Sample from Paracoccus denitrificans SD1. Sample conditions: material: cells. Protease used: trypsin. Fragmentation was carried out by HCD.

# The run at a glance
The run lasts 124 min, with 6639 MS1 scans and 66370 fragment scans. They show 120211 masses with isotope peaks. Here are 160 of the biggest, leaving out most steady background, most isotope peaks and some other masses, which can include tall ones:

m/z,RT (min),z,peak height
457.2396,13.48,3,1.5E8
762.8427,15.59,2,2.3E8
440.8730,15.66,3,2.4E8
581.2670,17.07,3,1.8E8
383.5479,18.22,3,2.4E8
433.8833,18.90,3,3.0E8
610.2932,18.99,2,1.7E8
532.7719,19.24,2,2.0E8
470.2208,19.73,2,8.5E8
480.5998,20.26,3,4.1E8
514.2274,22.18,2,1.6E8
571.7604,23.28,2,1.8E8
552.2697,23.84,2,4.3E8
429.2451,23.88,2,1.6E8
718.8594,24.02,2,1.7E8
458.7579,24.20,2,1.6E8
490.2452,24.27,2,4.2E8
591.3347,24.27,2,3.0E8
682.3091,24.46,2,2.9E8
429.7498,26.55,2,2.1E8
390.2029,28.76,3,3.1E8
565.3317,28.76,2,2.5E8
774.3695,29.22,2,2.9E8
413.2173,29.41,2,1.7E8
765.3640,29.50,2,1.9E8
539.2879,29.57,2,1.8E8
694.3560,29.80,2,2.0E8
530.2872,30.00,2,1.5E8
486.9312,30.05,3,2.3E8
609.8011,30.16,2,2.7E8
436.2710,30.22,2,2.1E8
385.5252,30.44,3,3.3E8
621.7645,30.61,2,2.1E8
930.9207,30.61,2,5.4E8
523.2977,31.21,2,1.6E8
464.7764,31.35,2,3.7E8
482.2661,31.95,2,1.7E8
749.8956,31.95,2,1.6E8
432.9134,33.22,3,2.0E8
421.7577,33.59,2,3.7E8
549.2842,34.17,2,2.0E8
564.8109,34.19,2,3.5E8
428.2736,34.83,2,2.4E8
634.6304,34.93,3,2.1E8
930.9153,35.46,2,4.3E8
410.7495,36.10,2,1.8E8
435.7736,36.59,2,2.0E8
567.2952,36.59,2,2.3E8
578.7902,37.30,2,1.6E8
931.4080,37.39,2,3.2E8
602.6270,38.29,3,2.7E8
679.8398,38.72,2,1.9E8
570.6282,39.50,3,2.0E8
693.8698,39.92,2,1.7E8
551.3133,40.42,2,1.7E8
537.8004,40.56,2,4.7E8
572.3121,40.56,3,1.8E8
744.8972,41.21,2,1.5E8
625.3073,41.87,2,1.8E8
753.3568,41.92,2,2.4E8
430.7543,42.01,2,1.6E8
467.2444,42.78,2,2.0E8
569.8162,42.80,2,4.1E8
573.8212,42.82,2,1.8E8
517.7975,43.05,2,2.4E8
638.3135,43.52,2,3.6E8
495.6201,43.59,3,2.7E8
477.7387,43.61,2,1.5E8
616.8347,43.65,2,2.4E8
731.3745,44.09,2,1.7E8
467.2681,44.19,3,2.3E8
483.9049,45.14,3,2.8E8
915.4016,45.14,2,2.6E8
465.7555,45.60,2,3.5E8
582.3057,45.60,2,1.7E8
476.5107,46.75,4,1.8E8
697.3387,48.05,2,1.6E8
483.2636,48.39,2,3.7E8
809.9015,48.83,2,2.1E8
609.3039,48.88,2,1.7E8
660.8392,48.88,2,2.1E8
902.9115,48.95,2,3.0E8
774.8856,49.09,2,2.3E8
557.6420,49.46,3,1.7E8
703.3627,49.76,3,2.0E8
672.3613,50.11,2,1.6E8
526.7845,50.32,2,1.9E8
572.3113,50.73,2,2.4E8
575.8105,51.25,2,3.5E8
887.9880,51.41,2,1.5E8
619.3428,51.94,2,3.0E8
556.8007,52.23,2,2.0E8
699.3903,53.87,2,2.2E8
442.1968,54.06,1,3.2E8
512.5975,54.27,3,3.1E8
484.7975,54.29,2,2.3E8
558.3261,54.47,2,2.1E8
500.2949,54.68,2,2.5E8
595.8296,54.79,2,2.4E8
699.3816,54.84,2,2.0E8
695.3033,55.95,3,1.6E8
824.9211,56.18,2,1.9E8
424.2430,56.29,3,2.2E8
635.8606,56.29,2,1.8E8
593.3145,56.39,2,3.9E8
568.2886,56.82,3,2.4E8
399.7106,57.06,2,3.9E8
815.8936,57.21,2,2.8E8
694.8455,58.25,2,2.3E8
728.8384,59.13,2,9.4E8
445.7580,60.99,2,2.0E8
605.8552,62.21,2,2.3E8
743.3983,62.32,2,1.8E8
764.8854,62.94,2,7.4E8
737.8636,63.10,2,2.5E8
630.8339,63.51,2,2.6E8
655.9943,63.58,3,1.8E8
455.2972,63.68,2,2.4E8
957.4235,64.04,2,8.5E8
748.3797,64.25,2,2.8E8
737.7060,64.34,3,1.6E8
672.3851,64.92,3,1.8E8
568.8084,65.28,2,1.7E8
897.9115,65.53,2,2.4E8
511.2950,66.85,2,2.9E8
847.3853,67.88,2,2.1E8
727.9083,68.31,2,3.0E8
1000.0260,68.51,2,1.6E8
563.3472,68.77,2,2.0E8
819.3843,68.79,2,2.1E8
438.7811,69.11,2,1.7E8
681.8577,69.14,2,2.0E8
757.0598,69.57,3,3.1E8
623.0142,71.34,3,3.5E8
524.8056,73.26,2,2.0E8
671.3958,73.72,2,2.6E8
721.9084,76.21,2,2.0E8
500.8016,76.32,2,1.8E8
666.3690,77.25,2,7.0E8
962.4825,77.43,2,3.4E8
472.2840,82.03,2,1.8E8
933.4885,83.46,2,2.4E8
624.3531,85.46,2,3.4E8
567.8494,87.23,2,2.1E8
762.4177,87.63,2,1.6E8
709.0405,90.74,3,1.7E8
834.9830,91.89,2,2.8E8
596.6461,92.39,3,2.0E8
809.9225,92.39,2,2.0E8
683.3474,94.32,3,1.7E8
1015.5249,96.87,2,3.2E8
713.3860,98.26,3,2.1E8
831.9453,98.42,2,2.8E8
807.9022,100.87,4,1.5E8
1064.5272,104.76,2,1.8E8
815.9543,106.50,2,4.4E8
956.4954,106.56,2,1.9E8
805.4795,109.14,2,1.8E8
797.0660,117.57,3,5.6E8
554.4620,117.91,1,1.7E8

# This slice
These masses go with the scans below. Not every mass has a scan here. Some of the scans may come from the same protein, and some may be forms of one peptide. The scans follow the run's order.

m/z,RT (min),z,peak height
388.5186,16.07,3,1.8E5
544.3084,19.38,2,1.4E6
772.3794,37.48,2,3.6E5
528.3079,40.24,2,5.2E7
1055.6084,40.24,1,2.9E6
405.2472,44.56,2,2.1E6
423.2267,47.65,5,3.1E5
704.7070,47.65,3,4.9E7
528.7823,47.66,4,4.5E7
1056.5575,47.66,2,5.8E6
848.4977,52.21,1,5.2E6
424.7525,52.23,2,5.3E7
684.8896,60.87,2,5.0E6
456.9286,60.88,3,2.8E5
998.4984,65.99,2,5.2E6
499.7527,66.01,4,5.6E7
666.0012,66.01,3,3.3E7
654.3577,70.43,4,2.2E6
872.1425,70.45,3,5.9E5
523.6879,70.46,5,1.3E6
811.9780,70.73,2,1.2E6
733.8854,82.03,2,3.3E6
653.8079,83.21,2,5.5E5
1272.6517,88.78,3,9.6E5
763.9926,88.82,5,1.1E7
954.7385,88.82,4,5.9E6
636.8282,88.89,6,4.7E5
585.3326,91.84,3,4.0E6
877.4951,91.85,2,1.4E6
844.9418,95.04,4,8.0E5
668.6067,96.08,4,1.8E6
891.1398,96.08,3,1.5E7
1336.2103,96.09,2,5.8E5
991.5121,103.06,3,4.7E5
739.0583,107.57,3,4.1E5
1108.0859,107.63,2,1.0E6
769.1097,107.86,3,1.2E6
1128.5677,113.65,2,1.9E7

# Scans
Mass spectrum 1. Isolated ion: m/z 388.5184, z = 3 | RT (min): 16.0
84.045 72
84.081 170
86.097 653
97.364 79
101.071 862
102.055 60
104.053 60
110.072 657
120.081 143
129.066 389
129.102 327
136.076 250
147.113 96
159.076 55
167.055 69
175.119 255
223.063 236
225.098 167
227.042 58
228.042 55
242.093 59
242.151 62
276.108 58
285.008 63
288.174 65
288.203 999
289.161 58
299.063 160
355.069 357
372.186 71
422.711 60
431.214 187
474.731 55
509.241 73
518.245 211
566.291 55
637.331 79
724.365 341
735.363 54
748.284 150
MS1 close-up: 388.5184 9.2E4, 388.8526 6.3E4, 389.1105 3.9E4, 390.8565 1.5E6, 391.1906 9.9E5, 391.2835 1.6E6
Potential peptides:
- GASSHSAYDLR, 99%
Marked peaks: y1 = 175.119 | y2 = 288.203 | y4 = 566.291 | y5 = 637.331 | y6 = 724.365 | y7(2+) = 431.214 | y8(2+) = 474.731 | y9(2+) = 518.245 | b2 = 129.066 | y9-H2O(2+) = 509.241 | a2 = 101.071 | AS internal = 159.076 | SH internal = 225.098 | Imm-L/I = 86.097 | Imm-H = 110.072 | Imm-Y = 136.076

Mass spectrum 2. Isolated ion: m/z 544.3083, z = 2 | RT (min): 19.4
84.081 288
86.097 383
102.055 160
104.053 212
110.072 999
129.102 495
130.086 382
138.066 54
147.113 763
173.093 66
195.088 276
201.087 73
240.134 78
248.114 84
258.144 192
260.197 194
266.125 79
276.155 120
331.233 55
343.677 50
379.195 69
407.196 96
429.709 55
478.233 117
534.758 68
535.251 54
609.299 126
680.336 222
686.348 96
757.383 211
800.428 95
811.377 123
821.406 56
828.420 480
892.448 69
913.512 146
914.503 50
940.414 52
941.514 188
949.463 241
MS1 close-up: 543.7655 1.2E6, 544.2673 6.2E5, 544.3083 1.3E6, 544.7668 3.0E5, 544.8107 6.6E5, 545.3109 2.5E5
Potential peptides:
- TREEVAAALK, 90%
Marked peaks: y1 = 147.113 | y2 = 260.197 | y3 = 331.233 | b6 = 686.348 | b6(2+) = 343.677 | b7 = 757.383 | b7(2+) = 379.195 | b8 = 828.420 | y1-H2O = 129.102 | y1-NH3 = 130.086 | a8 = 800.428 | Imm-K-NH3 = 84.081 | Imm-L/I = 86.097 | Imm-E = 102.055
Likely also present: HGATLEAMEK, charge 2, m/z 543.77; its peaks: b2 = 195.088 | b3 = 266.125 | y2 = 276.155 | y3 = 407.196 | y4 = 478.233 | b6 = 609.299 | b7 = 680.336 | b8 = 811.377 | y7 = 821.406 | y8 = 892.448 | b9 = 940.414 | y9 = 949.463

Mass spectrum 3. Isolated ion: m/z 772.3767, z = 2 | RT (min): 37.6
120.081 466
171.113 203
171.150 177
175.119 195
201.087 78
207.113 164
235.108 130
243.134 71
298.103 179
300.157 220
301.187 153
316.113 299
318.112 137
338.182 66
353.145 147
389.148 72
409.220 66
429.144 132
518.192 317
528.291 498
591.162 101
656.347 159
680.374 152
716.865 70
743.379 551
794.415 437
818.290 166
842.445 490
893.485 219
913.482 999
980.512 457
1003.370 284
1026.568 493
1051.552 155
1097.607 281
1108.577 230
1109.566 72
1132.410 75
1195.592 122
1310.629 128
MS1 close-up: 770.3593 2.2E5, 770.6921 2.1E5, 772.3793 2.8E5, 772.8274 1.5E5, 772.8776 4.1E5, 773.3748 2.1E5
Potential peptides:
- EADMAIAVSQPQAGR, 99%
Marked peaks: y1 = 175.119 | y5 = 528.291 | y6 = 656.347 | y7 = 743.379 | y8 = 842.445 | y9 = 913.482 | y10 = 1026.568 | y11 = 1097.607 | b2 = 201.087 | b3 = 316.113 | b5 = 518.192 | b3-H2O = 298.103 | b4-H2O = 429.144 | AV internal = 171.113 | ADM internal = 318.112 | ADMA internal = 389.148

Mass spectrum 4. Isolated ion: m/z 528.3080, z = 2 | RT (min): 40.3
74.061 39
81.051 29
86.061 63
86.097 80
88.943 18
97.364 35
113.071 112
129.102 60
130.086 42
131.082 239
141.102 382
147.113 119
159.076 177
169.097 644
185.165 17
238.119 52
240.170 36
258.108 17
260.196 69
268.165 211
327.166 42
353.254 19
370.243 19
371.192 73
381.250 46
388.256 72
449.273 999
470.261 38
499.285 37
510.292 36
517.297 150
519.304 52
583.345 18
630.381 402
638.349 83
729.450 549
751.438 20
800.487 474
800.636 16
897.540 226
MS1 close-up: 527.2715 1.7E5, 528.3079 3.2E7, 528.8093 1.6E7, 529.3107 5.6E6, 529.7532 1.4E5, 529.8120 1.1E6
Potential peptides:
- GTPAVIEQIK, 99%
Marked peaks: y1 = 147.113 | y2 = 260.196 | y3 = 388.256 | y4 = 517.297 | y5 = 630.381 | y6 = 729.450 | y7 = 800.487 | y8 = 897.540 | y8(2+) = 449.273 | b2 = 159.076 | b4 = 327.166 | y1-H2O = 129.102 | y1-NH3 = 130.086 | y3-H2O = 370.243 | y4-H2O = 499.285 | b3-H2O = 238.119 | a2 = 131.082 | precursor-H2O(2+) = 519.304 | PA-CO internal = 141.102 | PA internal = 169.097 | EQ internal = 258.108 | PAV internal = 268.165 | IEQ internal = 371.192 | PAVI internal = 381.250 | VIEQ internal = 470.261 | PAVIE internal = 510.292 | PAVIEQ internal = 638.349 | Imm-T = 74.061 | Imm-L/I = 86.097

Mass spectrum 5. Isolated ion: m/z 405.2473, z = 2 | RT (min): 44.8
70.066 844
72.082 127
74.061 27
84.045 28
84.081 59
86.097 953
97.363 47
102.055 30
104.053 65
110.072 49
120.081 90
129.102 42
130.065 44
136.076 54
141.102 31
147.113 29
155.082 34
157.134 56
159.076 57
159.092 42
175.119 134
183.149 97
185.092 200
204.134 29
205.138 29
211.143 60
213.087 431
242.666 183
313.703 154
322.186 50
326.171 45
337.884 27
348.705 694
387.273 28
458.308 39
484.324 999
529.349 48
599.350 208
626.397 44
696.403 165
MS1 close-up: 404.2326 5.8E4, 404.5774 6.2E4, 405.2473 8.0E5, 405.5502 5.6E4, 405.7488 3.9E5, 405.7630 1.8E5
Potential peptides:
- LPDPLVR, 98%
Marked peaks: y1 = 175.119 | y3 = 387.273 | y4 = 484.324 | y4(2+) = 242.666 | y5 = 599.350 | y6 = 696.403 | y6(2+) = 348.705 | b2 = 211.143 | b3 = 326.171 | a2 = 183.149 | PD-CO internal = 185.092 | PD internal = 213.087 | Imm-P = 70.066 | Imm-V = 72.082 | Imm-L/I = 86.097

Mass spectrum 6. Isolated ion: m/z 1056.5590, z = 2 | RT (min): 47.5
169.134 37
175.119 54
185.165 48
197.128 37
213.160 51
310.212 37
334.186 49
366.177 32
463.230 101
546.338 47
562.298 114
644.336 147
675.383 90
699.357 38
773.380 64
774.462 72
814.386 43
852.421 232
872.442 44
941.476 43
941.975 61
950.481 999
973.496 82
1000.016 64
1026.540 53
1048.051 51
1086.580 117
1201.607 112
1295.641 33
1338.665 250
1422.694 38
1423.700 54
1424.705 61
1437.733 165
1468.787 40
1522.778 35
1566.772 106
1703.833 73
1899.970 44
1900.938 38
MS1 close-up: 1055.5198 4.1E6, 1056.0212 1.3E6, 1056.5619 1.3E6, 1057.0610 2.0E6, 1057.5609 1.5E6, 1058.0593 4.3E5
Potential peptides:
- IVPVHEVHDLTVEGPSVER, 99%
Marked peaks: y1 = 175.119 | y6 = 644.336 | y7 = 773.380 | y8 = 872.442 | y9 = 973.496 | y10 = 1086.580 | y11 = 1201.607 | y12 = 1338.665 | y13 = 1437.733 | y14 = 1566.772 | y15 = 1703.833 | y15(2+) = 852.421 | y17 = 1899.970 | y17(2+) = 950.481 | y18(2+) = 1000.016 | b2 = 213.160 | b3 = 310.212 | b5 = 546.338 | b6 = 675.383 | b9 = 1026.540 | b13 = 1468.787 | y17-H2O(2+) = 941.476 | y17-NH3(2+) = 941.975 | a2 = 185.165 | precursor-NH3(2+) = 1048.051 | VP-CO internal = 169.134 | VP internal = 197.128 | PVH internal = 334.186 | VHE internal = 366.177 | PVHE internal = 463.230 | PVHEV internal = 562.298 | PVHEVH internal = 699.357

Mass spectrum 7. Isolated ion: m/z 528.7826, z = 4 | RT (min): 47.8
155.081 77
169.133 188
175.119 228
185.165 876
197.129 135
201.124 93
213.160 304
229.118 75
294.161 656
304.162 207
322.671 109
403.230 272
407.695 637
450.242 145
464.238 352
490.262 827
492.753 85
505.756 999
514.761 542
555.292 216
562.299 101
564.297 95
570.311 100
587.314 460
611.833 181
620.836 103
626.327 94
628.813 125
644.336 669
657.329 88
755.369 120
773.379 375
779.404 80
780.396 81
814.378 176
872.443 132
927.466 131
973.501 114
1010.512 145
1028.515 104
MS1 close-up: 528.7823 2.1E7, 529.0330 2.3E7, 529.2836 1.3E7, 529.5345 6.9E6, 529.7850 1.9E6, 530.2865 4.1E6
The same neutral mass as scan 6, at another charge and at about the same time. Recurring here: scan 6's b2, y1, y6, y7, y8 and y9.
Potential peptides:
- IVPVHEVHDLTVEGPSVER, 99%
Marked peaks: y1 = 175.119 | y2 = 304.162 | y3 = 403.230 | y4 = 490.262 | y5 = 587.314 | y5(2+) = 294.161 | y6 = 644.336 | y6(2+) = 322.671 | y7 = 773.379 | y8 = 872.443 | y9 = 973.501 | b2 = 213.160 | b10(2+) = 570.311 | b11(2+) = 620.836 | y6-H2O = 626.327 | y7-H2O = 755.369 | b11-H2O(2+) = 611.833 | a2 = 185.165 | GP internal = 155.081 | VP-CO internal = 169.133 | VP internal = 197.129 | TV internal = 201.124 | EV internal = 229.118 | PVHEV internal = 562.299

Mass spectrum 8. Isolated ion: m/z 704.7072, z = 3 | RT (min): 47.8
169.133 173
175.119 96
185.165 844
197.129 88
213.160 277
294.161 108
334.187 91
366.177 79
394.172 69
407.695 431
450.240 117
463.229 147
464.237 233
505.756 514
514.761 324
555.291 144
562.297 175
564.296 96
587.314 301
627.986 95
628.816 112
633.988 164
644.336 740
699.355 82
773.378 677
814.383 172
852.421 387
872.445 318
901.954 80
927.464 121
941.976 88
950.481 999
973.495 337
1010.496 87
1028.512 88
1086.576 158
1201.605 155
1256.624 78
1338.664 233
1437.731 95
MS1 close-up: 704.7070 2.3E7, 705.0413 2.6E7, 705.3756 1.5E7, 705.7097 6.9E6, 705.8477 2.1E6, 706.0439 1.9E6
The same neutral mass as scan 7, at another charge and at about the same time. The peaks in common include that scan's b2, y1, y5, y5(2+), y6, y7, y8 and y9.
Potential peptides:
- IVPVHEVHDLTVEGPSVER, 99%
Marked peaks: y1 = 175.119 | y5 = 587.314 | y5(2+) = 294.161 | y6 = 644.336 | y7 = 773.378 | y8 = 872.445 | y9 = 973.495 | y10 = 1086.576 | y11 = 1201.605 | y12 = 1338.664 | y13 = 1437.731 | y15(2+) = 852.421 | y16(2+) = 901.954 | y17(2+) = 950.481 | y17(3+) = 633.988 | b2 = 213.160 | y17-NH3(2+) = 941.976 | a2 = 185.165 | VP-CO internal = 169.133 | VP internal = 197.129 | PVH internal = 334.187 | VHE internal = 366.177 | PVHE internal = 463.229 | PVHEV internal = 562.297 | PVHEVH internal = 699.355

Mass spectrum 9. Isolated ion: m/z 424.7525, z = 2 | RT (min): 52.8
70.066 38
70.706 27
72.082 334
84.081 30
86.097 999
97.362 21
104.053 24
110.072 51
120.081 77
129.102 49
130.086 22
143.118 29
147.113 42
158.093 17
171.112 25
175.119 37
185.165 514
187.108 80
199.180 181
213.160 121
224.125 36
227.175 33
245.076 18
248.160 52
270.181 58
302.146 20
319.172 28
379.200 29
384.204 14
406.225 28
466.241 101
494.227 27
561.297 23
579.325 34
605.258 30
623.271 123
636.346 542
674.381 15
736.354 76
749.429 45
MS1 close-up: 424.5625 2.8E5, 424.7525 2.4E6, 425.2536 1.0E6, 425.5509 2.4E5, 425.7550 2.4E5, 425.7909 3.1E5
Potential peptides:
- VIGLFSGR, 99%
Marked peaks: y1 = 175.119 | y3 = 319.172 | y4 = 466.241 | y5 = 579.325 | y6 = 636.346 | y7 = 749.429 | b2 = 213.160 | b3 = 270.181 | b7 = 674.381 | y1-NH3 = 158.093 | y3-NH3 = 302.146 | a2 = 185.165 | IG-CO internal = 143.118 | IG internal = 171.112 | Imm-V = 72.082 | Imm-L/I = 86.097 | Imm-F = 120.081

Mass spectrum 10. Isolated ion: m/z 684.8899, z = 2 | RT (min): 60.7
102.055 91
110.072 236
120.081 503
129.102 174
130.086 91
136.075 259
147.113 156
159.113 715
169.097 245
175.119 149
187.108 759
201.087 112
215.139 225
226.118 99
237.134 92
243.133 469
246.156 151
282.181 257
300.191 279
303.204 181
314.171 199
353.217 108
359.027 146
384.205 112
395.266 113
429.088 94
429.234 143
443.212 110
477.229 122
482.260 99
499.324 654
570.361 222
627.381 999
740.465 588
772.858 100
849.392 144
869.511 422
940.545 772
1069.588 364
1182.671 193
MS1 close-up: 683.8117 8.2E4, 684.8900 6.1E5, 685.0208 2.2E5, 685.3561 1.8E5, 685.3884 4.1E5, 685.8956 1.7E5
Potential peptides:
- SVLEAELGAPVGVK, 99%
Marked peaks: y1 = 147.113 | y3 = 303.204 | y5 = 499.324 | y6 = 570.361 | y7 = 627.381 | y8 = 740.465 | y9 = 869.511 | y10 = 940.545 | y11 = 1069.588 | y12 = 1182.671 | b2 = 187.108 | b3 = 300.191 | b4 = 429.234 | y1-H2O = 129.102 | y1-NH3 = 130.086 | b2-H2O = 169.097 | b3-H2O = 282.181 | b5-H2O = 482.260 | a2 = 159.113 | EA internal = 201.087 | LE-CO internal = 215.139 | GAP internal = 226.118 | LE internal = 243.133 | LEA internal = 314.171 | PVGV internal = 353.217 | LEAE internal = 443.212 | Imm-E = 102.055

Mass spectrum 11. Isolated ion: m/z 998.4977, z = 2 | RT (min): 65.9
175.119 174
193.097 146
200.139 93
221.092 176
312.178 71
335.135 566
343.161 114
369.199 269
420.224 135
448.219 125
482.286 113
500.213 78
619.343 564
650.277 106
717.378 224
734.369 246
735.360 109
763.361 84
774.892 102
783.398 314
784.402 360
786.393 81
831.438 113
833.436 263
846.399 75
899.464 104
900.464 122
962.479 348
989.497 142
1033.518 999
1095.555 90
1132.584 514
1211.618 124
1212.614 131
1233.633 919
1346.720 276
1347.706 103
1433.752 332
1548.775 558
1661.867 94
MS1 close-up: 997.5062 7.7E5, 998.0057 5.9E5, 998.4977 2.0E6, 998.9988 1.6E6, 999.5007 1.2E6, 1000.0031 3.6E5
Potential peptides:
- GYNIDSLTVAEVDHLGHR, 99%
Marked peaks: y1 = 175.119 | y2 = 312.178 | y3 = 369.199 | y4 = 482.286 | y5 = 619.343 | y6 = 734.369 | y7 = 833.436 | y8 = 962.479 | y9 = 1033.518 | y10 = 1132.584 | y11 = 1233.633 | y12 = 1346.720 | y13 = 1433.752 | y13(2+) = 717.378 | y14 = 1548.775 | y14(2+) = 774.892 | y15 = 1661.867 | y15(2+) = 831.438 | b2 = 221.092 | b3 = 335.135 | b4 = 448.219 | b6 = 650.277 | b7 = 763.361 | b8-H2O = 846.399 | a2 = 193.097 | a4 = 420.224 | precursor-H2O(2+) = 989.497 | NID internal = 343.161

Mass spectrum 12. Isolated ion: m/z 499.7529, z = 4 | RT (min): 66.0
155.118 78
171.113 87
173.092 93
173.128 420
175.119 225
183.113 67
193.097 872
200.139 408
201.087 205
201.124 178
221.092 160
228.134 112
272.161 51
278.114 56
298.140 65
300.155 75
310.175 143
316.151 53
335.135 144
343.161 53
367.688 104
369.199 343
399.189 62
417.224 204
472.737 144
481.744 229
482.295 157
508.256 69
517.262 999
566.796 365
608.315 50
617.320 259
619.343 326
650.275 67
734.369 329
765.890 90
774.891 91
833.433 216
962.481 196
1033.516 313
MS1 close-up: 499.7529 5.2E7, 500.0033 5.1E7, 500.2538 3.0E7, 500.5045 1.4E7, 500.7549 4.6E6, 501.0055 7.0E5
Same neutral mass as scan 11, at another charge and at about the same time. Shared peaks include scan 11's y1, y3, y5, y6, y7, y8, y9 and y14(2+).
Potential peptides:
- GYNIDSLTVAEVDHLGHR, 99%
Marked peaks: y1 = 175.119 | y3 = 369.199 | y5 = 619.343 | y5(2+) = 310.175 | y6 = 734.369 | y6(2+) = 367.688 | y7 = 833.433 | y7(2+) = 417.224 | y8 = 962.481 | y8(2+) = 481.744 | y9 = 1033.516 | y9(2+) = 517.262 | y10(2+) = 566.796 | y11(2+) = 617.320 | y14(2+) = 774.891 | b2 = 221.092 | b3 = 335.135 | b6 = 650.275 | y8-H2O(2+) = 472.737 | y9-H2O(2+) = 508.256 | y11-H2O(2+) = 608.315 | y14-H2O(2+) = 765.890 | a2 = 193.097 | VA internal = 171.113 | AE-CO internal = 173.092 | SL-CO internal = 173.128 | SL-H2O internal = 183.113 | NI-CO internal = 200.139 | AE internal = 201.087 | SL internal = 201.124 | NI internal = 228.134 | TVA internal = 272.161 | YN internal = 278.114 | IDS-H2O internal = 298.140 | VAE internal = 300.155 | IDS internal = 316.151 | NID internal = 343.161

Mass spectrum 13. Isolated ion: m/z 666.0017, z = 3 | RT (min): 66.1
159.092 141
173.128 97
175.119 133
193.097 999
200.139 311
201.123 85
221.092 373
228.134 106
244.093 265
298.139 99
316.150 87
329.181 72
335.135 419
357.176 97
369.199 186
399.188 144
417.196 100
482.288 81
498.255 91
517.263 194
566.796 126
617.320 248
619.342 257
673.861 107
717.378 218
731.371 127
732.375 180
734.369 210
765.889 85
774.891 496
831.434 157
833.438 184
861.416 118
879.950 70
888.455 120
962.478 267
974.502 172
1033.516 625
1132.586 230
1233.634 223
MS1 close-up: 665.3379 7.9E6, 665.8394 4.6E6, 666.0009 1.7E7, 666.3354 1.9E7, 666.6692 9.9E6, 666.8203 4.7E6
Same neutral mass as scan 12, in a different charge state and at about the same time. The peaks in common include that scan's y6, y7, y8, y9, y9(2+), y10(2+), y11(2+) and y14(2+).
Potential peptides:
- GYNIDSLTVAEVDHLGHR, 99%
Marked peaks: y1 = 175.119 | y3 = 369.199 | y4 = 482.288 | y5 = 619.342 | y6 = 734.369 | y7 = 833.438 | y8 = 962.478 | y9 = 1033.516 | y9(2+) = 517.263 | y10 = 1132.586 | y10(2+) = 566.796 | y11 = 1233.634 | y11(2+) = 617.320 | y12(2+) = 673.861 | y13(2+) = 717.378 | y14(2+) = 774.891 | y15(2+) = 831.434 | y16(2+) = 888.455 | b2 = 221.092 | b3 = 335.135 | y14-H2O(2+) = 765.889 | y16-NH3(2+) = 879.950 | a2 = 193.097 | SL-CO internal = 173.128 | NI-CO internal = 200.139 | SL internal = 201.123 | NI internal = 228.134 | IDS-H2O internal = 298.139 | IDS internal = 316.150 | DSLT internal = 417.196

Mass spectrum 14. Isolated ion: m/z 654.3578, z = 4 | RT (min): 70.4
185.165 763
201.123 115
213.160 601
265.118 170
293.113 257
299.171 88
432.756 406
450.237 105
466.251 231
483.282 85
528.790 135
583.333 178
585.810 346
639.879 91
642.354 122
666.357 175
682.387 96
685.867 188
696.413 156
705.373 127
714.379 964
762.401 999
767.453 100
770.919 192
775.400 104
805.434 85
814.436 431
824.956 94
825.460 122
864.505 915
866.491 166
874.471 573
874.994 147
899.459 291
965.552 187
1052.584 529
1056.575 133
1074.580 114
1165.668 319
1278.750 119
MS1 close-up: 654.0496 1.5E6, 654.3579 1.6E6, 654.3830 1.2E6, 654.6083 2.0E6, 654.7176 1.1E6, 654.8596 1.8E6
Potential peptides:
- YELKPGSVISLGSLGTLHPAQPGHR, 99%
Marked peaks: y4 = 466.251 | y7 = 762.401 | y8 = 899.459 | y8(2+) = 450.237 | y11(2+) = 585.810 | y12(2+) = 642.354 | y13(2+) = 685.867 | y14(2+) = 714.379 | y15(2+) = 770.919 | y16(2+) = 814.436 | b2 = 293.113 | b7 = 775.400 | b8 = 874.471 | b10 = 1074.580 | b13(2+) = 666.357 | y14-H2O(2+) = 705.373 | y16-H2O(2+) = 805.434 | b10-H2O = 1056.575 | b10-H2O(2+) = 528.790 | a2 = 265.118 | IS internal = 201.123
Likely also present: VIVGQNALLSTPAASHLIR, charge 3, m/z 654.05; its peaks: b2 = 213.160 | b7 = 682.387 | y6 = 696.413 | y7 = 767.453 | y8 = 864.505 | y9 = 965.552 | y10 = 1052.584 | y11 = 1165.668 | y12 = 1278.750

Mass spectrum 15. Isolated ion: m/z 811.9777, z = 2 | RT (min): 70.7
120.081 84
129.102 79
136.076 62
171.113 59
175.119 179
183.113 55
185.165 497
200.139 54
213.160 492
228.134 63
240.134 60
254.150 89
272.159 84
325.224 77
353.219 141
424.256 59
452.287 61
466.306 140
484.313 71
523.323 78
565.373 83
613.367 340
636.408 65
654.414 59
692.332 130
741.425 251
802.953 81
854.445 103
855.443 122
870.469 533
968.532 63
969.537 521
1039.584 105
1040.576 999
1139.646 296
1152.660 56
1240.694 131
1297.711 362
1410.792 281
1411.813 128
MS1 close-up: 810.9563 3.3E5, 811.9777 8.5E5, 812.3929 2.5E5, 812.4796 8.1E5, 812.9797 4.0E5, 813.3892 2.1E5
Potential peptides:
- VILGTVAVEQPELVR, 99%
Marked peaks: y1 = 175.119 | y5 = 613.367 | y6 = 741.425 | y7 = 870.469 | y8 = 969.537 | y9 = 1040.576 | y10 = 1139.646 | y11 = 1240.694 | y12 = 1297.711 | y13 = 1410.792 | b2 = 213.160 | b5 = 484.313 | b7 = 654.414 | b5-H2O = 466.306 | b6-H2O = 565.373 | b7-H2O = 636.408 | a2 = 185.165 | LG internal = 171.113 | LGT-H2O internal = 254.150 | LGT internal = 272.159

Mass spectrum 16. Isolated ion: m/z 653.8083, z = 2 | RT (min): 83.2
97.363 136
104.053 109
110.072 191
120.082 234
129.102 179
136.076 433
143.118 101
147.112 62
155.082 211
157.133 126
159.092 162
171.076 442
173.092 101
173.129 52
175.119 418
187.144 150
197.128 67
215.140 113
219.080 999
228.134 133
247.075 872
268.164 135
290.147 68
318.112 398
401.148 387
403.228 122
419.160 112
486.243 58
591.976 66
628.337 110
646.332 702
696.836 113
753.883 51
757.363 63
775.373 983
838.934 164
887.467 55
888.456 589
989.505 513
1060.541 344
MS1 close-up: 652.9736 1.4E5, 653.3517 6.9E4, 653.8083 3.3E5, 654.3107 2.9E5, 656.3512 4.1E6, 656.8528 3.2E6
Potential peptides:
- DMATIEGWLDR, 99%
Marked peaks: y1 = 175.119 | y2 = 290.147 | y3 = 403.228 | y5 = 646.332 | y6 = 775.373 | y7 = 888.456 | y8 = 989.505 | y9 = 1060.541 | b2 = 247.075 | b3 = 318.112 | b4 = 419.160 | y6-H2O = 757.363 | b4-H2O = 401.148 | a2 = 219.080 | AT-H2O internal = 155.082 | AT internal = 173.092 | TI-CO internal = 187.144 | TI-H2O internal = 197.128 | TI internal = 215.140 | Imm-M = 104.053 | Imm-W = 159.092

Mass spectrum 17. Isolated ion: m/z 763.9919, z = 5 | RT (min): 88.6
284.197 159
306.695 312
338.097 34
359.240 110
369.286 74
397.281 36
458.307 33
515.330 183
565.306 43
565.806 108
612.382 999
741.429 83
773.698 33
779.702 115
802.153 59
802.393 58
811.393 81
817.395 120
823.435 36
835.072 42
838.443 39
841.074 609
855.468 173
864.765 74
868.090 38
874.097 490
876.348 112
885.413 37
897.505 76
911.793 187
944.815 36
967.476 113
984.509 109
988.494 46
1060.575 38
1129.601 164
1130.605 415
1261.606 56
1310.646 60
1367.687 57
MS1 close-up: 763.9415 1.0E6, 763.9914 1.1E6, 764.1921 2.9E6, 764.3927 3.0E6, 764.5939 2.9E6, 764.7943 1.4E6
Potential peptides:
- GASSHSAYDLRDPNAQVIESHTLAVLVENEPGVLAR, 90%
Marked peaks: y3 = 359.240 | y4 = 458.307 | y5 = 515.330 | y6 = 612.382 | y6(2+) = 306.695 | y7 = 741.429 | y8 = 855.468 | y9 = 984.509 | b9 = 876.348 | b17(2+) = 885.413 | b22(3+) = 779.702 | b23(3+) = 817.395 | b24(3+) = 841.074 | b25(2+) = 1310.646 | b25(3+) = 874.097 | b26(3+) = 911.793 | b27(3+) = 944.815 | y8-NH3 = 838.443 | y9-NH3 = 967.476 | LAV internal = 284.197 | LAVL internal = 397.281

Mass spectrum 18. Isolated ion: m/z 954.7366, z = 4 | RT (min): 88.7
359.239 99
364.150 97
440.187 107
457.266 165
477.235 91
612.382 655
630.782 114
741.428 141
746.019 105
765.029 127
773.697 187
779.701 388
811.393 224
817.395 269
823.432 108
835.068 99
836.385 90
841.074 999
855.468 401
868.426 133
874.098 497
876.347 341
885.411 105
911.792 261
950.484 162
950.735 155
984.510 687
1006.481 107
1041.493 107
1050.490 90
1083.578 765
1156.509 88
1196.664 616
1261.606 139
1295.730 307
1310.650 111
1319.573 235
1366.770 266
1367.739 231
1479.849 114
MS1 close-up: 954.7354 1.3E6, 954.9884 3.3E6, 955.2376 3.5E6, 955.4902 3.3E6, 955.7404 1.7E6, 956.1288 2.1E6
The same neutral mass as scan 17, at another charge and at about the same time. Shared peaks include scan 17's b25(2+), b25(3+), b26(3+), y3, y6, y7, y8 and y9.
Potential peptides:
- GASSHSAYDLRDPNAQVIESHTLAVLVENEPGVLAR, 90%
Marked peaks: y3 = 359.239 | y6 = 612.382 | y7 = 741.428 | y8 = 855.468 | y9 = 984.510 | y10 = 1083.578 | y11 = 1196.664 | y12 = 1295.730 | y13 = 1366.770 | y14 = 1479.849 | b5 = 440.187 | b9 = 876.347 | b12(2+) = 630.782 | b17(2+) = 885.411 | b19(2+) = 1006.481 | b21(3+) = 746.019 | b22(3+) = 779.701 | b23(3+) = 817.395 | b24(3+) = 841.074 | b25(2+) = 1310.650 | b25(3+) = 874.098 | b26(3+) = 911.792 | precursor-NH3(4+) = 950.484 | precursor-NH3(4+)+i = 950.735

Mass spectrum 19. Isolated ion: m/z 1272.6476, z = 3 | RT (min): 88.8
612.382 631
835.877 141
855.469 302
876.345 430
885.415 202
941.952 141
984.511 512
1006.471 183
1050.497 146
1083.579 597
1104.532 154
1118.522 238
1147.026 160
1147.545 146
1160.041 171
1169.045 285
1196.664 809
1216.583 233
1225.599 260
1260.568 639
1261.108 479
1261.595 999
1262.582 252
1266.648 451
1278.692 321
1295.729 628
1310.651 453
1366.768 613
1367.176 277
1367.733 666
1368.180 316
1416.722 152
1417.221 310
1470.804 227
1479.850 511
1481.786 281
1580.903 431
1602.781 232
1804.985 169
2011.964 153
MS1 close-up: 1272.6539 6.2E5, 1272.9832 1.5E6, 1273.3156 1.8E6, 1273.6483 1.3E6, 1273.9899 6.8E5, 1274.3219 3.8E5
Same neutral mass as scan 17, in a different charge state and at about the same time. The peaks in common include that scan's b9, b17(2+), b25(2+), y6, y8 and y9.
Potential peptides:
- GASSHSAYDLRDPNAQVIESHTLAVLVENEPGVLAR, 90%
Marked peaks: y6 = 612.382 | y8 = 855.469 | y9 = 984.511 | y10 = 1083.579 | y11 = 1196.664 | y12 = 1295.729 | y13 = 1366.768 | y14 = 1479.850 | y15 = 1580.903 | y17 = 1804.985 | y24(2+) = 1278.692 | y27(2+) = 1470.804 | b9 = 876.345 | b12 = 1260.568 | b16(2+) = 835.877 | b17(2+) = 885.415 | b18(2+) = 941.952 | b19 = 2011.964 | b19(2+) = 1006.471 | b21(2+) = 1118.522 | b22(2+) = 1169.045 | b23(2+) = 1225.599 | b24(2+) = 1261.108 | b25(2+) = 1310.651 | b26(2+) = 1367.176 | b27(2+) = 1416.722 | b30(2+) = 1602.781 | b22-H2O(2+) = 1160.041 | b23-H2O(2+) = 1216.583 | precursor-H2O(3+) = 1266.648 | b27(2+)+i = 1417.221

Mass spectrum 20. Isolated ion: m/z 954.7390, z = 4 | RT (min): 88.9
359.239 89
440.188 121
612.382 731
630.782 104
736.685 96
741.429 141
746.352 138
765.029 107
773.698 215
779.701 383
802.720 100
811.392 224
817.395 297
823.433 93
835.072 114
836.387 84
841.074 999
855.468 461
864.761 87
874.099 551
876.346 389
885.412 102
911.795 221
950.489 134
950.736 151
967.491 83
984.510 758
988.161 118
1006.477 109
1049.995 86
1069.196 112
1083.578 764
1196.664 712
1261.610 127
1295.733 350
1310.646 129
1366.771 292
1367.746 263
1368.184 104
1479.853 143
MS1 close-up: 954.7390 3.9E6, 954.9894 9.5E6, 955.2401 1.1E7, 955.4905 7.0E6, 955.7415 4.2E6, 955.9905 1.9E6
The same neutral mass as scan 17, at another charge and at about the same time. Recurring here: that scan's b25(2+), b25(3+), b26(3+), y3, y6, y7, y8 and y9.
Potential peptides:
- GASSHSAYDLRDPNAQVIESHTLAVLVENEPGVLAR, 90%
Marked peaks: y3 = 359.239 | y6 = 612.382 | y7 = 741.429 | y8 = 855.468 | y9 = 984.510 | y10 = 1083.578 | y11 = 1196.664 | y12 = 1295.733 | y13 = 1366.771 | y14 = 1479.853 | b5 = 440.188 | b9 = 876.346 | b12(2+) = 630.782 | b17(2+) = 885.412 | b19(2+) = 1006.477 | b20(2+) = 1049.995 | b22(3+) = 779.701 | b23(3+) = 817.395 | b24(3+) = 841.074 | b25(2+) = 1310.646 | b25(3+) = 874.099 | b26(3+) = 911.795 | y9-NH3 = 967.491 | precursor-NH3(4+) = 950.489 | precursor-NH3(4+)+i = 950.736

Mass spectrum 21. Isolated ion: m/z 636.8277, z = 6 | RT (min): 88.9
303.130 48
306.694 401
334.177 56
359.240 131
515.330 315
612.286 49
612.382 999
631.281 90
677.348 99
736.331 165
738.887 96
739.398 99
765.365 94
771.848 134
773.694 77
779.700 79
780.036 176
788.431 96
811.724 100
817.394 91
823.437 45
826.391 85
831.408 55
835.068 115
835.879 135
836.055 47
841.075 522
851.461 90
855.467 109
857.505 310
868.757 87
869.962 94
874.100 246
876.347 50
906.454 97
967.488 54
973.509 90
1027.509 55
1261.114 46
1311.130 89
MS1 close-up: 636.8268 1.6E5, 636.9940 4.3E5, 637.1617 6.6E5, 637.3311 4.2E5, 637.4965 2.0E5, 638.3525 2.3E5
Same neutral mass as scan 17, in a different charge state and at about the same time. The peaks in common include that scan's b23(3+), b24(3+), b25(3+), y3, y5, y6, y6(2+) and y8.
Potential peptides:
- GASSHSAYDLRDPNAQVIESHTLAVLVENEPGVLAR, 90%
Marked peaks: y3 = 359.240 | y5 = 515.330 | y6 = 612.382 | y6(2+) = 306.694 | y8 = 855.467 | b4 = 303.130 | b9 = 876.347 | b14(2+) = 736.331 | b15(2+) = 771.848 | b16(2+) = 835.879 | b22(3+) = 779.700 | b23(3+) = 817.394 | b24(2+) = 1261.114 | b24(3+) = 841.075 | b25(3+) = 874.100 | y9-NH3 = 967.488 | b22(3+)+i = 780.036

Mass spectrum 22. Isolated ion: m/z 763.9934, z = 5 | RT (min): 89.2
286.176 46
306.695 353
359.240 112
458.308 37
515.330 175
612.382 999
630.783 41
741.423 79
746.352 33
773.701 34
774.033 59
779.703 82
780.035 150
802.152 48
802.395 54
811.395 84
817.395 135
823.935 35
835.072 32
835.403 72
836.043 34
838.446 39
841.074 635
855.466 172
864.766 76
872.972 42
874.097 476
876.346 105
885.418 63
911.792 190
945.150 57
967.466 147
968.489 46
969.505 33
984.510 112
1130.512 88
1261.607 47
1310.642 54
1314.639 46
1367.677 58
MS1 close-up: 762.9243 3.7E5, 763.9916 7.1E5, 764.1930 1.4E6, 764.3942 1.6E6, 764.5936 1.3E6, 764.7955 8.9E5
Same neutral mass as scan 20, in a different charge state and at about the same time. Recurring here: that scan's b25(2+), b25(3+), b26(3+), y3, y6, y7, y8 and y9.
Potential peptides:
- GASSHSAYDLRDPNAQVIESHTLAVLVENEPGVLAR, 90%
Marked peaks: y3 = 359.240 | y4 = 458.308 | y5 = 515.330 | y6 = 612.382 | y6(2+) = 306.695 | y7 = 741.423 | y8 = 855.466 | y9 = 984.510 | b9 = 876.346 | b12(2+) = 630.783 | b17(2+) = 885.418 | b22(3+) = 779.703 | b23(3+) = 817.395 | b24(3+) = 841.074 | b25(2+) = 1310.642 | b25(3+) = 874.097 | b26(3+) = 911.792 | y8-NH3 = 838.446 | TLA internal = 286.176 | b22(3+)+i = 780.035

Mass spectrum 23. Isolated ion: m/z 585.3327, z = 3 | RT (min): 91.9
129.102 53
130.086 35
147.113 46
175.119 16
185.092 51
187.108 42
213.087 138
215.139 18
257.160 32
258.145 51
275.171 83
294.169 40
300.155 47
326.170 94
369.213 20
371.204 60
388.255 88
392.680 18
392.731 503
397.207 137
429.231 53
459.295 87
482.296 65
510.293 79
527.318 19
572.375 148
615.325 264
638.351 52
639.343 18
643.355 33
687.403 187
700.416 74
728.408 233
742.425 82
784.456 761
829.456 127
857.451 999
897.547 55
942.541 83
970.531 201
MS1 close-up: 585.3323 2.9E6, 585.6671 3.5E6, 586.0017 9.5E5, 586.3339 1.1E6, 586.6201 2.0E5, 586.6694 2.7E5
Potential peptides:
- DVRPFIELPDLALQK, 99%
Marked peaks: y1 = 147.113 | y2 = 275.171 | y3 = 388.255 | y4 = 459.295 | y5 = 572.375 | y6 = 687.403 | y7 = 784.456 | y7(2+) = 392.731 | y8 = 897.547 | b3 = 371.204 | b5 = 615.325 | b6 = 728.408 | b7 = 857.451 | b7(2+) = 429.231 | b8 = 970.531 | y1-H2O = 129.102 | y1-NH3 = 130.086 | y2-H2O = 257.160 | y2-NH3 = 258.145 | b11-H2O(2+) = 639.343 | a2 = 187.108 | a6 = 700.416 | a7 = 829.456 | a8 = 942.541 | PD-CO internal = 185.092 | PD internal = 213.087 | DLA internal = 300.155 | LPD internal = 326.170 | PDLA internal = 397.207 | PDLAL internal = 510.293 | PDLALQ internal = 638.351

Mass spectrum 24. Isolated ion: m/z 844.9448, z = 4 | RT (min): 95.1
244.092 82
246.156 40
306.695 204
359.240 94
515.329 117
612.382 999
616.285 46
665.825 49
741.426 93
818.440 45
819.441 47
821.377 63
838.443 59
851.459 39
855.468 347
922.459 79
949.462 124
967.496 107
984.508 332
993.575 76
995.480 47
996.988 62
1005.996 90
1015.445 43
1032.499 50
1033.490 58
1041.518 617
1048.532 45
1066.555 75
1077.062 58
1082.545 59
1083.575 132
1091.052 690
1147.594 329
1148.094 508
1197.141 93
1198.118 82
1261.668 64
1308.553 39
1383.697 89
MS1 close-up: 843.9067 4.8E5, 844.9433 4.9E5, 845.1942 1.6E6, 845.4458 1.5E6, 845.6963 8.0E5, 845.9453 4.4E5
Against scan 18, the neutral mass is about 439.17 Da lighter. The peaks in common include that scan's y3, y6, y7, y8, y9 and y10. Moved by the same mass, divided by the ion's charge: scan 18's b17(2+) to 665.825 (b12(2+) here), b25(2+) to 1091.052 (b20(2+) here).
Potential peptides:
- SAYDLRDPNAQVIESHTLAVLVENEPGVLAR, 99%
Marked peaks: y2 = 246.156 | y3 = 359.240 | y5 = 515.329 | y6 = 612.382 | y6(2+) = 306.695 | y7 = 741.426 | y8 = 855.468 | y9 = 984.508 | y10 = 1083.575 | b7 = 821.377 | b11(2+) = 616.285 | b12(2+) = 665.825 | b17(2+) = 949.462 | b18(2+) = 1005.996 | b19(2+) = 1041.518 | b20(2+) = 1091.052 | b21(2+) = 1147.594 | b22(2+) = 1197.141 | b25(3+) = 922.459 | y8-NH3 = 838.443 | y9-NH3 = 967.496 | y10-NH3 = 1066.555 | b9-NH3 = 1015.445 | b18-H2O(2+) = 996.988 | b19-H2O(2+) = 1032.499 | b20-NH3(2+) = 1082.545 | EN internal = 244.092 | b21(2+)+i = 1148.094

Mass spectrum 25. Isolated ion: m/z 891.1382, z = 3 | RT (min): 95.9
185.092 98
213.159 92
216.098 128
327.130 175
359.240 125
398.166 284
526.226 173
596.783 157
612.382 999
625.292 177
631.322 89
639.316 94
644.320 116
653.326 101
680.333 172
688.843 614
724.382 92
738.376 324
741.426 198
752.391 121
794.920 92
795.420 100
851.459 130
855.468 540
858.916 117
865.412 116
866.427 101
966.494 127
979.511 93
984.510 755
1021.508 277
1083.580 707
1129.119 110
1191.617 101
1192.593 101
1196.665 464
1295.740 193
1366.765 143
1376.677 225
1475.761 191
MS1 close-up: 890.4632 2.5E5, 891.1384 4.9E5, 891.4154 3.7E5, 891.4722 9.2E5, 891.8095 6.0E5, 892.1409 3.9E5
Against scan 24, the neutral mass is about 705.36 Da lighter. Shared peaks include that scan's y3, y6, y7, y8, y9 and y10. Moved by the same mass, divided by the ion's charge: that scan's b17(2+) to 596.783 (b11(2+) here), b18(2+) to 653.326 (b12(2+) here), b19(2+) to 688.843 (b13(2+) here), b21(2+) to 794.920 (b15(2+) here).
Potential peptides:
- DPNAQVIESHTLAVLVENEPGVLAR, 99%
Marked peaks: y3 = 359.240 | y6 = 612.382 | y7 = 741.426 | y8 = 855.468 | y9 = 984.510 | y10 = 1083.580 | y11 = 1196.665 | y12 = 1295.740 | y13 = 1366.765 | b3 = 327.130 | b4 = 398.166 | b5 = 526.226 | b6 = 625.292 | b7 = 738.376 | b11(2+) = 596.783 | b12(2+) = 653.326 | b13 = 1376.677 | b13(2+) = 688.843 | b14 = 1475.761 | b15(2+) = 794.920 | y9-H2O = 966.494 | y21-NH3(2+) = 1129.119 | b12-H2O(2+) = 644.320 | b13-NH3(2+) = 680.333 | b19-H2O(2+) = 1021.508 | a2 = 185.092 | VI internal = 213.159 | b15(2+)+i = 795.420

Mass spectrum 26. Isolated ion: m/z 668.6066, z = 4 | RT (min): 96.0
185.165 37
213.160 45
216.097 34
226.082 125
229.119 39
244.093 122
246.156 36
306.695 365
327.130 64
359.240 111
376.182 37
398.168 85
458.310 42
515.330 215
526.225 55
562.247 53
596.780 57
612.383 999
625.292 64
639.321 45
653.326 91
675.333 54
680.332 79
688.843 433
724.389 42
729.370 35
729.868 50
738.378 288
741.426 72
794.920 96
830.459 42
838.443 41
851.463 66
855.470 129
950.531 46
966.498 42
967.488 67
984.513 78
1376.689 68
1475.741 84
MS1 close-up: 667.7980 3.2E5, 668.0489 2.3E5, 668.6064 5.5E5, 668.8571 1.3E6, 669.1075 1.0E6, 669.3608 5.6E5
Same neutral mass as scan 25, in a different charge state and at about the same time. The peaks in common include that scan's b13(2+), b14, b15(2+), y3, y6, y7, y8 and y9.
Potential peptides:
- DPNAQVIESHTLAVLVENEPGVLAR, 99%
Marked peaks: y2 = 246.156 | y3 = 359.240 | y4 = 458.310 | y5 = 515.330 | y6 = 612.383 | y6(2+) = 306.695 | y7 = 741.426 | y8 = 855.470 | y9 = 984.513 | b3 = 327.130 | b4 = 398.168 | b5 = 526.225 | b6 = 625.292 | b7 = 738.378 | b11(2+) = 596.780 | b12(2+) = 653.326 | b13 = 1376.689 | b13(2+) = 688.843 | b14 = 1475.741 | b15(2+) = 794.920 | y8-NH3 = 838.443 | y9-H2O = 966.498 | y9-NH3 = 967.488 | b13-NH3(2+) = 680.332 | b14-H2O(2+) = 729.370 | b14-NH3(2+) = 729.868 | VI-CO internal = 185.165 | VI internal = 213.160 | EN-CO internal = 216.097 | EN-H2O internal = 226.082 | VE internal = 229.119 | EN internal = 244.093

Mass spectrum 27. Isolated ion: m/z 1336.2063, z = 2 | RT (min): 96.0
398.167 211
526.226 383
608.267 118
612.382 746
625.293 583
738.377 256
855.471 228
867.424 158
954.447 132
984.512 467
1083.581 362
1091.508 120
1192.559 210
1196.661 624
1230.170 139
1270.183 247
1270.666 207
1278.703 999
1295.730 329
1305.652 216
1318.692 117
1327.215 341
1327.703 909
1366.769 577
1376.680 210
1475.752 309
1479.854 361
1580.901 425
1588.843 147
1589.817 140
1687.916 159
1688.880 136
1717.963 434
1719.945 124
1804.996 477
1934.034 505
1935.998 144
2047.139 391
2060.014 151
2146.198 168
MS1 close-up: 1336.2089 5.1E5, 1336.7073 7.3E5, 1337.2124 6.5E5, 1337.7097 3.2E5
The same neutral mass as scan 26, in a different charge state and at about the same time. Recurring here: that scan's b5, b6, b7, b13, b14, y6, y8 and y9.
Potential peptides:
- DPNAQVIESHTLAVLVENEPGVLAR, 99%
Marked peaks: y6 = 612.382 | y8 = 855.471 | y9 = 984.512 | y10 = 1083.581 | y11 = 1196.661 | y12 = 1295.730 | y13 = 1366.769 | y14 = 1479.854 | y15 = 1580.901 | y16 = 1717.963 | y17 = 1804.996 | y18 = 1934.034 | y19 = 2047.139 | y20 = 2146.198 | y23(2+) = 1230.170 | y24(2+) = 1278.703 | b4 = 398.167 | b5 = 526.226 | b6 = 625.293 | b7 = 738.377 | b8 = 867.424 | b9 = 954.447 | b10 = 1091.508 | b11 = 1192.559 | b12 = 1305.652 | b13 = 1376.680 | b14 = 1475.752 | b15 = 1588.843 | b16 = 1687.916 | b19 = 2060.014 | y24-NH3(2+) = 1270.183 | b6-NH3 = 608.267 | precursor-H2O(2+) = 1327.215 | precursor-NH3(2+) = 1327.703

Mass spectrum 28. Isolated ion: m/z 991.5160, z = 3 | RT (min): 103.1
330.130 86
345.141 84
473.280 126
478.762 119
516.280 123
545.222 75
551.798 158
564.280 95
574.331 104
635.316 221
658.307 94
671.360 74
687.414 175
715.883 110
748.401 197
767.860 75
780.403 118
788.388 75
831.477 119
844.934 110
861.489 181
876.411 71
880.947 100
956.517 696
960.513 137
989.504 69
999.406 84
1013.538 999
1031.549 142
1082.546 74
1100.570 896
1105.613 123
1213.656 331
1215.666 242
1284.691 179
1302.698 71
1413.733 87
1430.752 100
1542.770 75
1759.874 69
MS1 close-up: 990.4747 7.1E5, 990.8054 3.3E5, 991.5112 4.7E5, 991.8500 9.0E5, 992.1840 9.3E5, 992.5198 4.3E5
Potential peptides:
- LLPHAEAVEAALSGAEEALSGPGDLTGQLR, 99%
Marked peaks: y4 = 473.280 | y5 = 574.331 | y6 = 687.414 | y9 = 956.517 | y9(2+) = 478.762 | y10 = 1013.538 | y11 = 1100.570 | y12 = 1213.656 | y13 = 1284.691 | y14 = 1413.733 | y15 = 1542.770 | b8 = 831.477 | b9 = 960.513 | b10 = 1031.549 | b10(2+) = 516.280 | b11(2+) = 551.798 | b12 = 1215.666 | b13 = 1302.698 | b15 = 1430.752 | b15(2+) = 715.883 | b16(2+) = 780.403 | b17(2+) = 844.934 | b18 = 1759.874 | y11-H2O = 1082.546 | b14-H2O(2+) = 671.360 | AEE internal = 330.130 | SGAE internal = 345.141

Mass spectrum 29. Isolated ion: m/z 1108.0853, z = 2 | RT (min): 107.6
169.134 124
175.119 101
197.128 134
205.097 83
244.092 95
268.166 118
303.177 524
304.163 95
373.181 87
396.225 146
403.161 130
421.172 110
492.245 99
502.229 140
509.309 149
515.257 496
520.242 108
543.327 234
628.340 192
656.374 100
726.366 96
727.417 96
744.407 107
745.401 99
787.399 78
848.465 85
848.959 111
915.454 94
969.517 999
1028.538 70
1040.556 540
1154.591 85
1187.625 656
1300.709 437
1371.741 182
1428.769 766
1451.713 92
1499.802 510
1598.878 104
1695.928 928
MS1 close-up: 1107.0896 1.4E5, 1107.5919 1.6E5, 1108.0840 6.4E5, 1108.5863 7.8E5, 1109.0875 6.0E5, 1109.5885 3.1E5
Potential peptides:
- FGVSEPVAGALFAPMLLPDGAR, 99%
Marked peaks: y1 = 175.119 | y3 = 303.177 | y5 = 515.257 | y6 = 628.340 | y9 = 969.517 | y10 = 1040.556 | y11 = 1187.625 | y12 = 1300.709 | y13 = 1371.741 | y14 = 1428.769 | y15 = 1499.802 | y16 = 1598.878 | y17 = 1695.928 | y17(2+) = 848.465 | b2 = 205.097 | b3 = 304.163 | b5 = 520.242 | b8 = 787.399 | b10 = 915.454 | b11 = 1028.538 | b5-H2O = 502.229 | a5 = 492.245 | PV-CO internal = 169.134 | PV internal = 197.128 | DGA internal = 244.092 | PVA internal = 268.166 | PVAGA internal = 396.225 | PVAGAL internal = 509.309 | y17(2+)+i = 848.959

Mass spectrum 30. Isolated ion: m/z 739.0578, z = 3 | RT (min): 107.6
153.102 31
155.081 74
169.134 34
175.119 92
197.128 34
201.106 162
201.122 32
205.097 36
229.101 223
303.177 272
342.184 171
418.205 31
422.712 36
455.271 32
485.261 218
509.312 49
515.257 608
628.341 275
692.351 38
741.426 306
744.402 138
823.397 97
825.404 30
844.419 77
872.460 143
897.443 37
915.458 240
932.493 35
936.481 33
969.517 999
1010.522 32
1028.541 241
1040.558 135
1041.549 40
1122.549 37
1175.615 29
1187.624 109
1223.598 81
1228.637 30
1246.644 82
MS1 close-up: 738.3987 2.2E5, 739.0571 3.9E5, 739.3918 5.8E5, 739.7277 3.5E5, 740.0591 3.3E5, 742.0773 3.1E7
The same neutral mass as scan 29, in a different charge state and at about the same time. Shared peaks include that scan's b11, y1, y3, y5, y6, y9, y10 and y11.
Potential peptides:
- FGVSEPVAGALFAPMLLPDGAR, 99%
Marked peaks: y1 = 175.119 | y3 = 303.177 | y4 = 418.205 | y5 = 515.257 | y6 = 628.341 | y7 = 741.426 | y8 = 872.460 | y9 = 969.517 | y9(2+) = 485.261 | y10 = 1040.558 | y11 = 1187.624 | b2 = 205.097 | b9 = 844.419 | b10 = 915.458 | b11 = 1028.541 | b12 = 1175.615 | b13 = 1246.644 | b10-H2O = 897.443 | b11-H2O = 1010.522 | b13-H2O = 1228.637 | PV-CO internal = 169.134 | PV internal = 197.128 | PM-CO internal = 201.106 | PM internal = 229.101 | PML internal = 342.184 | PMLL internal = 455.271
Likely also present: GPVTDALMAAMMLR, charge 2, m/z 738.87; its peaks: b2 = 155.081 | y7 = 823.397 | y8 = 936.481 | y10 = 1122.549 | y11 = 1223.598

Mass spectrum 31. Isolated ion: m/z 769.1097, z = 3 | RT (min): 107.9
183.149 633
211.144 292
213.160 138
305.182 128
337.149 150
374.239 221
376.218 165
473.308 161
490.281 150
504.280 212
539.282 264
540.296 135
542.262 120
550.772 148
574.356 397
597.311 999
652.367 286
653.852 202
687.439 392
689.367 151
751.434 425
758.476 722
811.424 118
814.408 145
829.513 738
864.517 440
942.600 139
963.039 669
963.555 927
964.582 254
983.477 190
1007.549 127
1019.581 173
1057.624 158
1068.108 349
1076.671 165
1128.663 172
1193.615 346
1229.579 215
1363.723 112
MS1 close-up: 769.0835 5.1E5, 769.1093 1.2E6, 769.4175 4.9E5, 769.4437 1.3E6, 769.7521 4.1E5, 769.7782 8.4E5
Potential peptides:
- GIPISELRDPVADLAALTVNLK, 99%
Marked peaks: y3 = 374.239 | y4 = 473.308 | y5 = 574.356 | y6 = 687.439 | y7 = 758.476 | y8 = 829.513 | y9 = 942.600 | y10 = 1057.624 | y11 = 1128.663 | y18(2+) = 963.039 | y19(2+) = 1019.581 | y20(2+) = 1068.108 | b13 = 1363.723
Likely also present: QPQYSPLTNAEIVIVIYAGTK, charge 3, m/z 769.08; its peaks: y3 = 305.182 | y4 = 376.218 | y5 = 539.282 | y6 = 652.367 | y7 = 751.434 | b7 = 814.408 | y8 = 864.517 | y10 = 1076.671 | b11 = 1229.579

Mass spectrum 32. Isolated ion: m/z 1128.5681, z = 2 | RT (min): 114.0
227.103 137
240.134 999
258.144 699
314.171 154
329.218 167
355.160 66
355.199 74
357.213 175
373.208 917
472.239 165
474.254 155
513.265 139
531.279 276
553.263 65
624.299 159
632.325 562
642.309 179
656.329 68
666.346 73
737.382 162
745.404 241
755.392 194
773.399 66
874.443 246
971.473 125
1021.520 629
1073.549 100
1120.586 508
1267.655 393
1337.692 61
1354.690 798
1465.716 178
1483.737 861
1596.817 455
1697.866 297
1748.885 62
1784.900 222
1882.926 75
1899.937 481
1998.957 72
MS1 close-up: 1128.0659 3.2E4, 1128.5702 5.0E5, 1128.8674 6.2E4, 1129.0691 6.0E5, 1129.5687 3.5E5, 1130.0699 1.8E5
Potential peptides:
- ASVVDSTLESFVFEITGTPEK, 99%
Marked peaks: y3 = 373.208 | y4 = 474.254 | y5 = 531.279 | y6 = 632.325 | y7 = 745.404 | y8 = 874.443 | y9 = 1021.520 | y10 = 1120.586 | y11 = 1267.655 | y12 = 1354.690 | y13 = 1483.737 | y14 = 1596.817 | y15 = 1697.866 | y16 = 1784.900 | y17 = 1899.937 | b3 = 258.144 | b4 = 357.213 | b5 = 472.239 | b8 = 773.399 | y3-H2O = 355.199 | y5-H2O = 513.265 | y13-H2O = 1465.716 | y17-NH3 = 1882.926 | b3-H2O = 240.134 | b7-H2O = 642.309 | b8-H2O = 755.392 | b10-H2O = 971.473 | a4 = 329.218 | PE internal = 227.103 | VVD internal = 314.171

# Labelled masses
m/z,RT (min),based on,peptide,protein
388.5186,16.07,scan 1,GASSHSAYDLR,Acetolactate synthase small subunit (A1B418)
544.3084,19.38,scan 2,TREEVAAALK,Hydratase/decarboxylase (A1B096)
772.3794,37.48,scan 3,EADMAIAVSQPQAGR,"Transcriptional regulator, LysR family (A1BAJ8)"
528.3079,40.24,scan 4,GTPAVIEQIK,Acetolactate synthase small subunit (A1B418)
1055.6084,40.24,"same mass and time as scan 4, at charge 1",GTPAVIEQIK,Acetolactate synthase small subunit (A1B418)
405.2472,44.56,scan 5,LPDPLVR,Hydratase/decarboxylase (A1B096)
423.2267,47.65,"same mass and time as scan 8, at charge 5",IVPVHEVHDLTVEGPSVER,Acetolactate synthase small subunit (A1B418)
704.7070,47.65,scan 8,IVPVHEVHDLTVEGPSVER,Acetolactate synthase small subunit (A1B418)
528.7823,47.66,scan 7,IVPVHEVHDLTVEGPSVER,Acetolactate synthase small subunit (A1B418)
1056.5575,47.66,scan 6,IVPVHEVHDLTVEGPSVER,Acetolactate synthase small subunit (A1B418)
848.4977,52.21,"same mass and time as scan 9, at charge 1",VIGLFSGR,Acetolactate synthase small subunit (A1B418)
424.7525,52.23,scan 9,VIGLFSGR,Acetolactate synthase small subunit (A1B418)
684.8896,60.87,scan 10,SVLEAELGAPVGVK,Hydratase/decarboxylase (A1B096)
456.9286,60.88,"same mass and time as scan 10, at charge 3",SVLEAELGAPVGVK,Hydratase/decarboxylase (A1B096)
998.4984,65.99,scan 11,GYNIDSLTVAEVDHLGHR,Acetolactate synthase small subunit (A1B418)
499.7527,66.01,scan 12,GYNIDSLTVAEVDHLGHR,Acetolactate synthase small subunit (A1B418)
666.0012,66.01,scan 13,GYNIDSLTVAEVDHLGHR,Acetolactate synthase small subunit (A1B418)
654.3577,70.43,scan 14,YELKPGSVISLGSLGTLHPAQPGHR,Hydratase/decarboxylase (A1B096)
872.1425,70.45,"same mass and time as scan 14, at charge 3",YELKPGSVISLGSLGTLHPAQPGHR,Hydratase/decarboxylase (A1B096)
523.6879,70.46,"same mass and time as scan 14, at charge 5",YELKPGSVISLGSLGTLHPAQPGHR,Hydratase/decarboxylase (A1B096)
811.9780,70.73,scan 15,VILGTVAVEQPELVR,hisA
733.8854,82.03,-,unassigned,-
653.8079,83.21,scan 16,DMATIEGWLDR,hisA
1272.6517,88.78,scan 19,GASSHSAYDLRDPNAQVIESHTLAVLVENEPGVLAR,Acetolactate synthase small subunit (A1B418)
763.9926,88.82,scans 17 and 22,GASSHSAYDLRDPNAQVIESHTLAVLVENEPGVLAR,Acetolactate synthase small subunit (A1B418)
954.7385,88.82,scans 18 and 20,GASSHSAYDLRDPNAQVIESHTLAVLVENEPGVLAR,Acetolactate synthase small subunit (A1B418)
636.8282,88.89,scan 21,GASSHSAYDLRDPNAQVIESHTLAVLVENEPGVLAR,Acetolactate synthase small subunit (A1B418)
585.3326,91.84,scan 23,DVRPFIELPDLALQK,Hydratase/decarboxylase (A1B096)
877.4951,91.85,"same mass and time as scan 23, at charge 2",DVRPFIELPDLALQK,Hydratase/decarboxylase (A1B096)
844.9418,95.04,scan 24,SAYDLRDPNAQVIESHTLAVLVENEPGVLAR,Acetolactate synthase small subunit (A1B418)
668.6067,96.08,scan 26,DPNAQVIESHTLAVLVENEPGVLAR,Acetolactate synthase small subunit (A1B418)
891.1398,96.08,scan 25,DPNAQVIESHTLAVLVENEPGVLAR,Acetolactate synthase small subunit (A1B418)
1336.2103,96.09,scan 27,DPNAQVIESHTLAVLVENEPGVLAR,Acetolactate synthase small subunit (A1B418)
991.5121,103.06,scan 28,LLPHAEAVEAALSGAEEALSGPGDLTGQLR,"Transcriptional regulator, LysR family (A1BAJ8)"
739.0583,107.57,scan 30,FGVSEPVAGALFAPMLLPDGAR,Hydratase/decarboxylase (A1B096)
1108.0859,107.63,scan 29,FGVSEPVAGALFAPMLLPDGAR,Hydratase/decarboxylase (A1B096)
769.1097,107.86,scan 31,GIPISELRDPVADLAALTVNLK,Hydratase/decarboxylase (A1B096)
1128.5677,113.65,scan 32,ASVVDSTLESFVFEITGTPEK,Acetolactate synthase small subunit (A1B418)

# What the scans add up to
- Scans 1, 4, 6, 7, 8, 9, 11, 12, 13, 17, 18, 19, 20, 21, 22, 24, 25, 26, 27 and 32: 9 peptides of Acetolactate synthase small subunit (Pden_2170, A1B418). These scans cover residues 9-70, 79-88, 94-112 and 138-158 of its 186 residues.
- Scans 2, 5, 10, 14, 23, 29, 30 and 31: 7 peptides of Hydratase/decarboxylase (Pden_0828, A1B096). These scans cover residues 40-46, 60-73, 85-106, 135-159, 183-204 and 235-259 of its 279 residues.
- Scans 3 and 28: 2 peptides of Transcriptional regulator, LysR family (Pden_4478, A1BAJ8). These scans cover residues 64-93 and 136-150 of its 297 residues.
- Scans 15 and 16: 2 peptides of 1-(5-phosphoribosyl)-5-[(5-phosphoribosylamino)methylideneamino] imidazole-4-carboxamide isomerase (hisA, A1B387). These scans cover residues 85-95 and 100-114 of its 238 residues.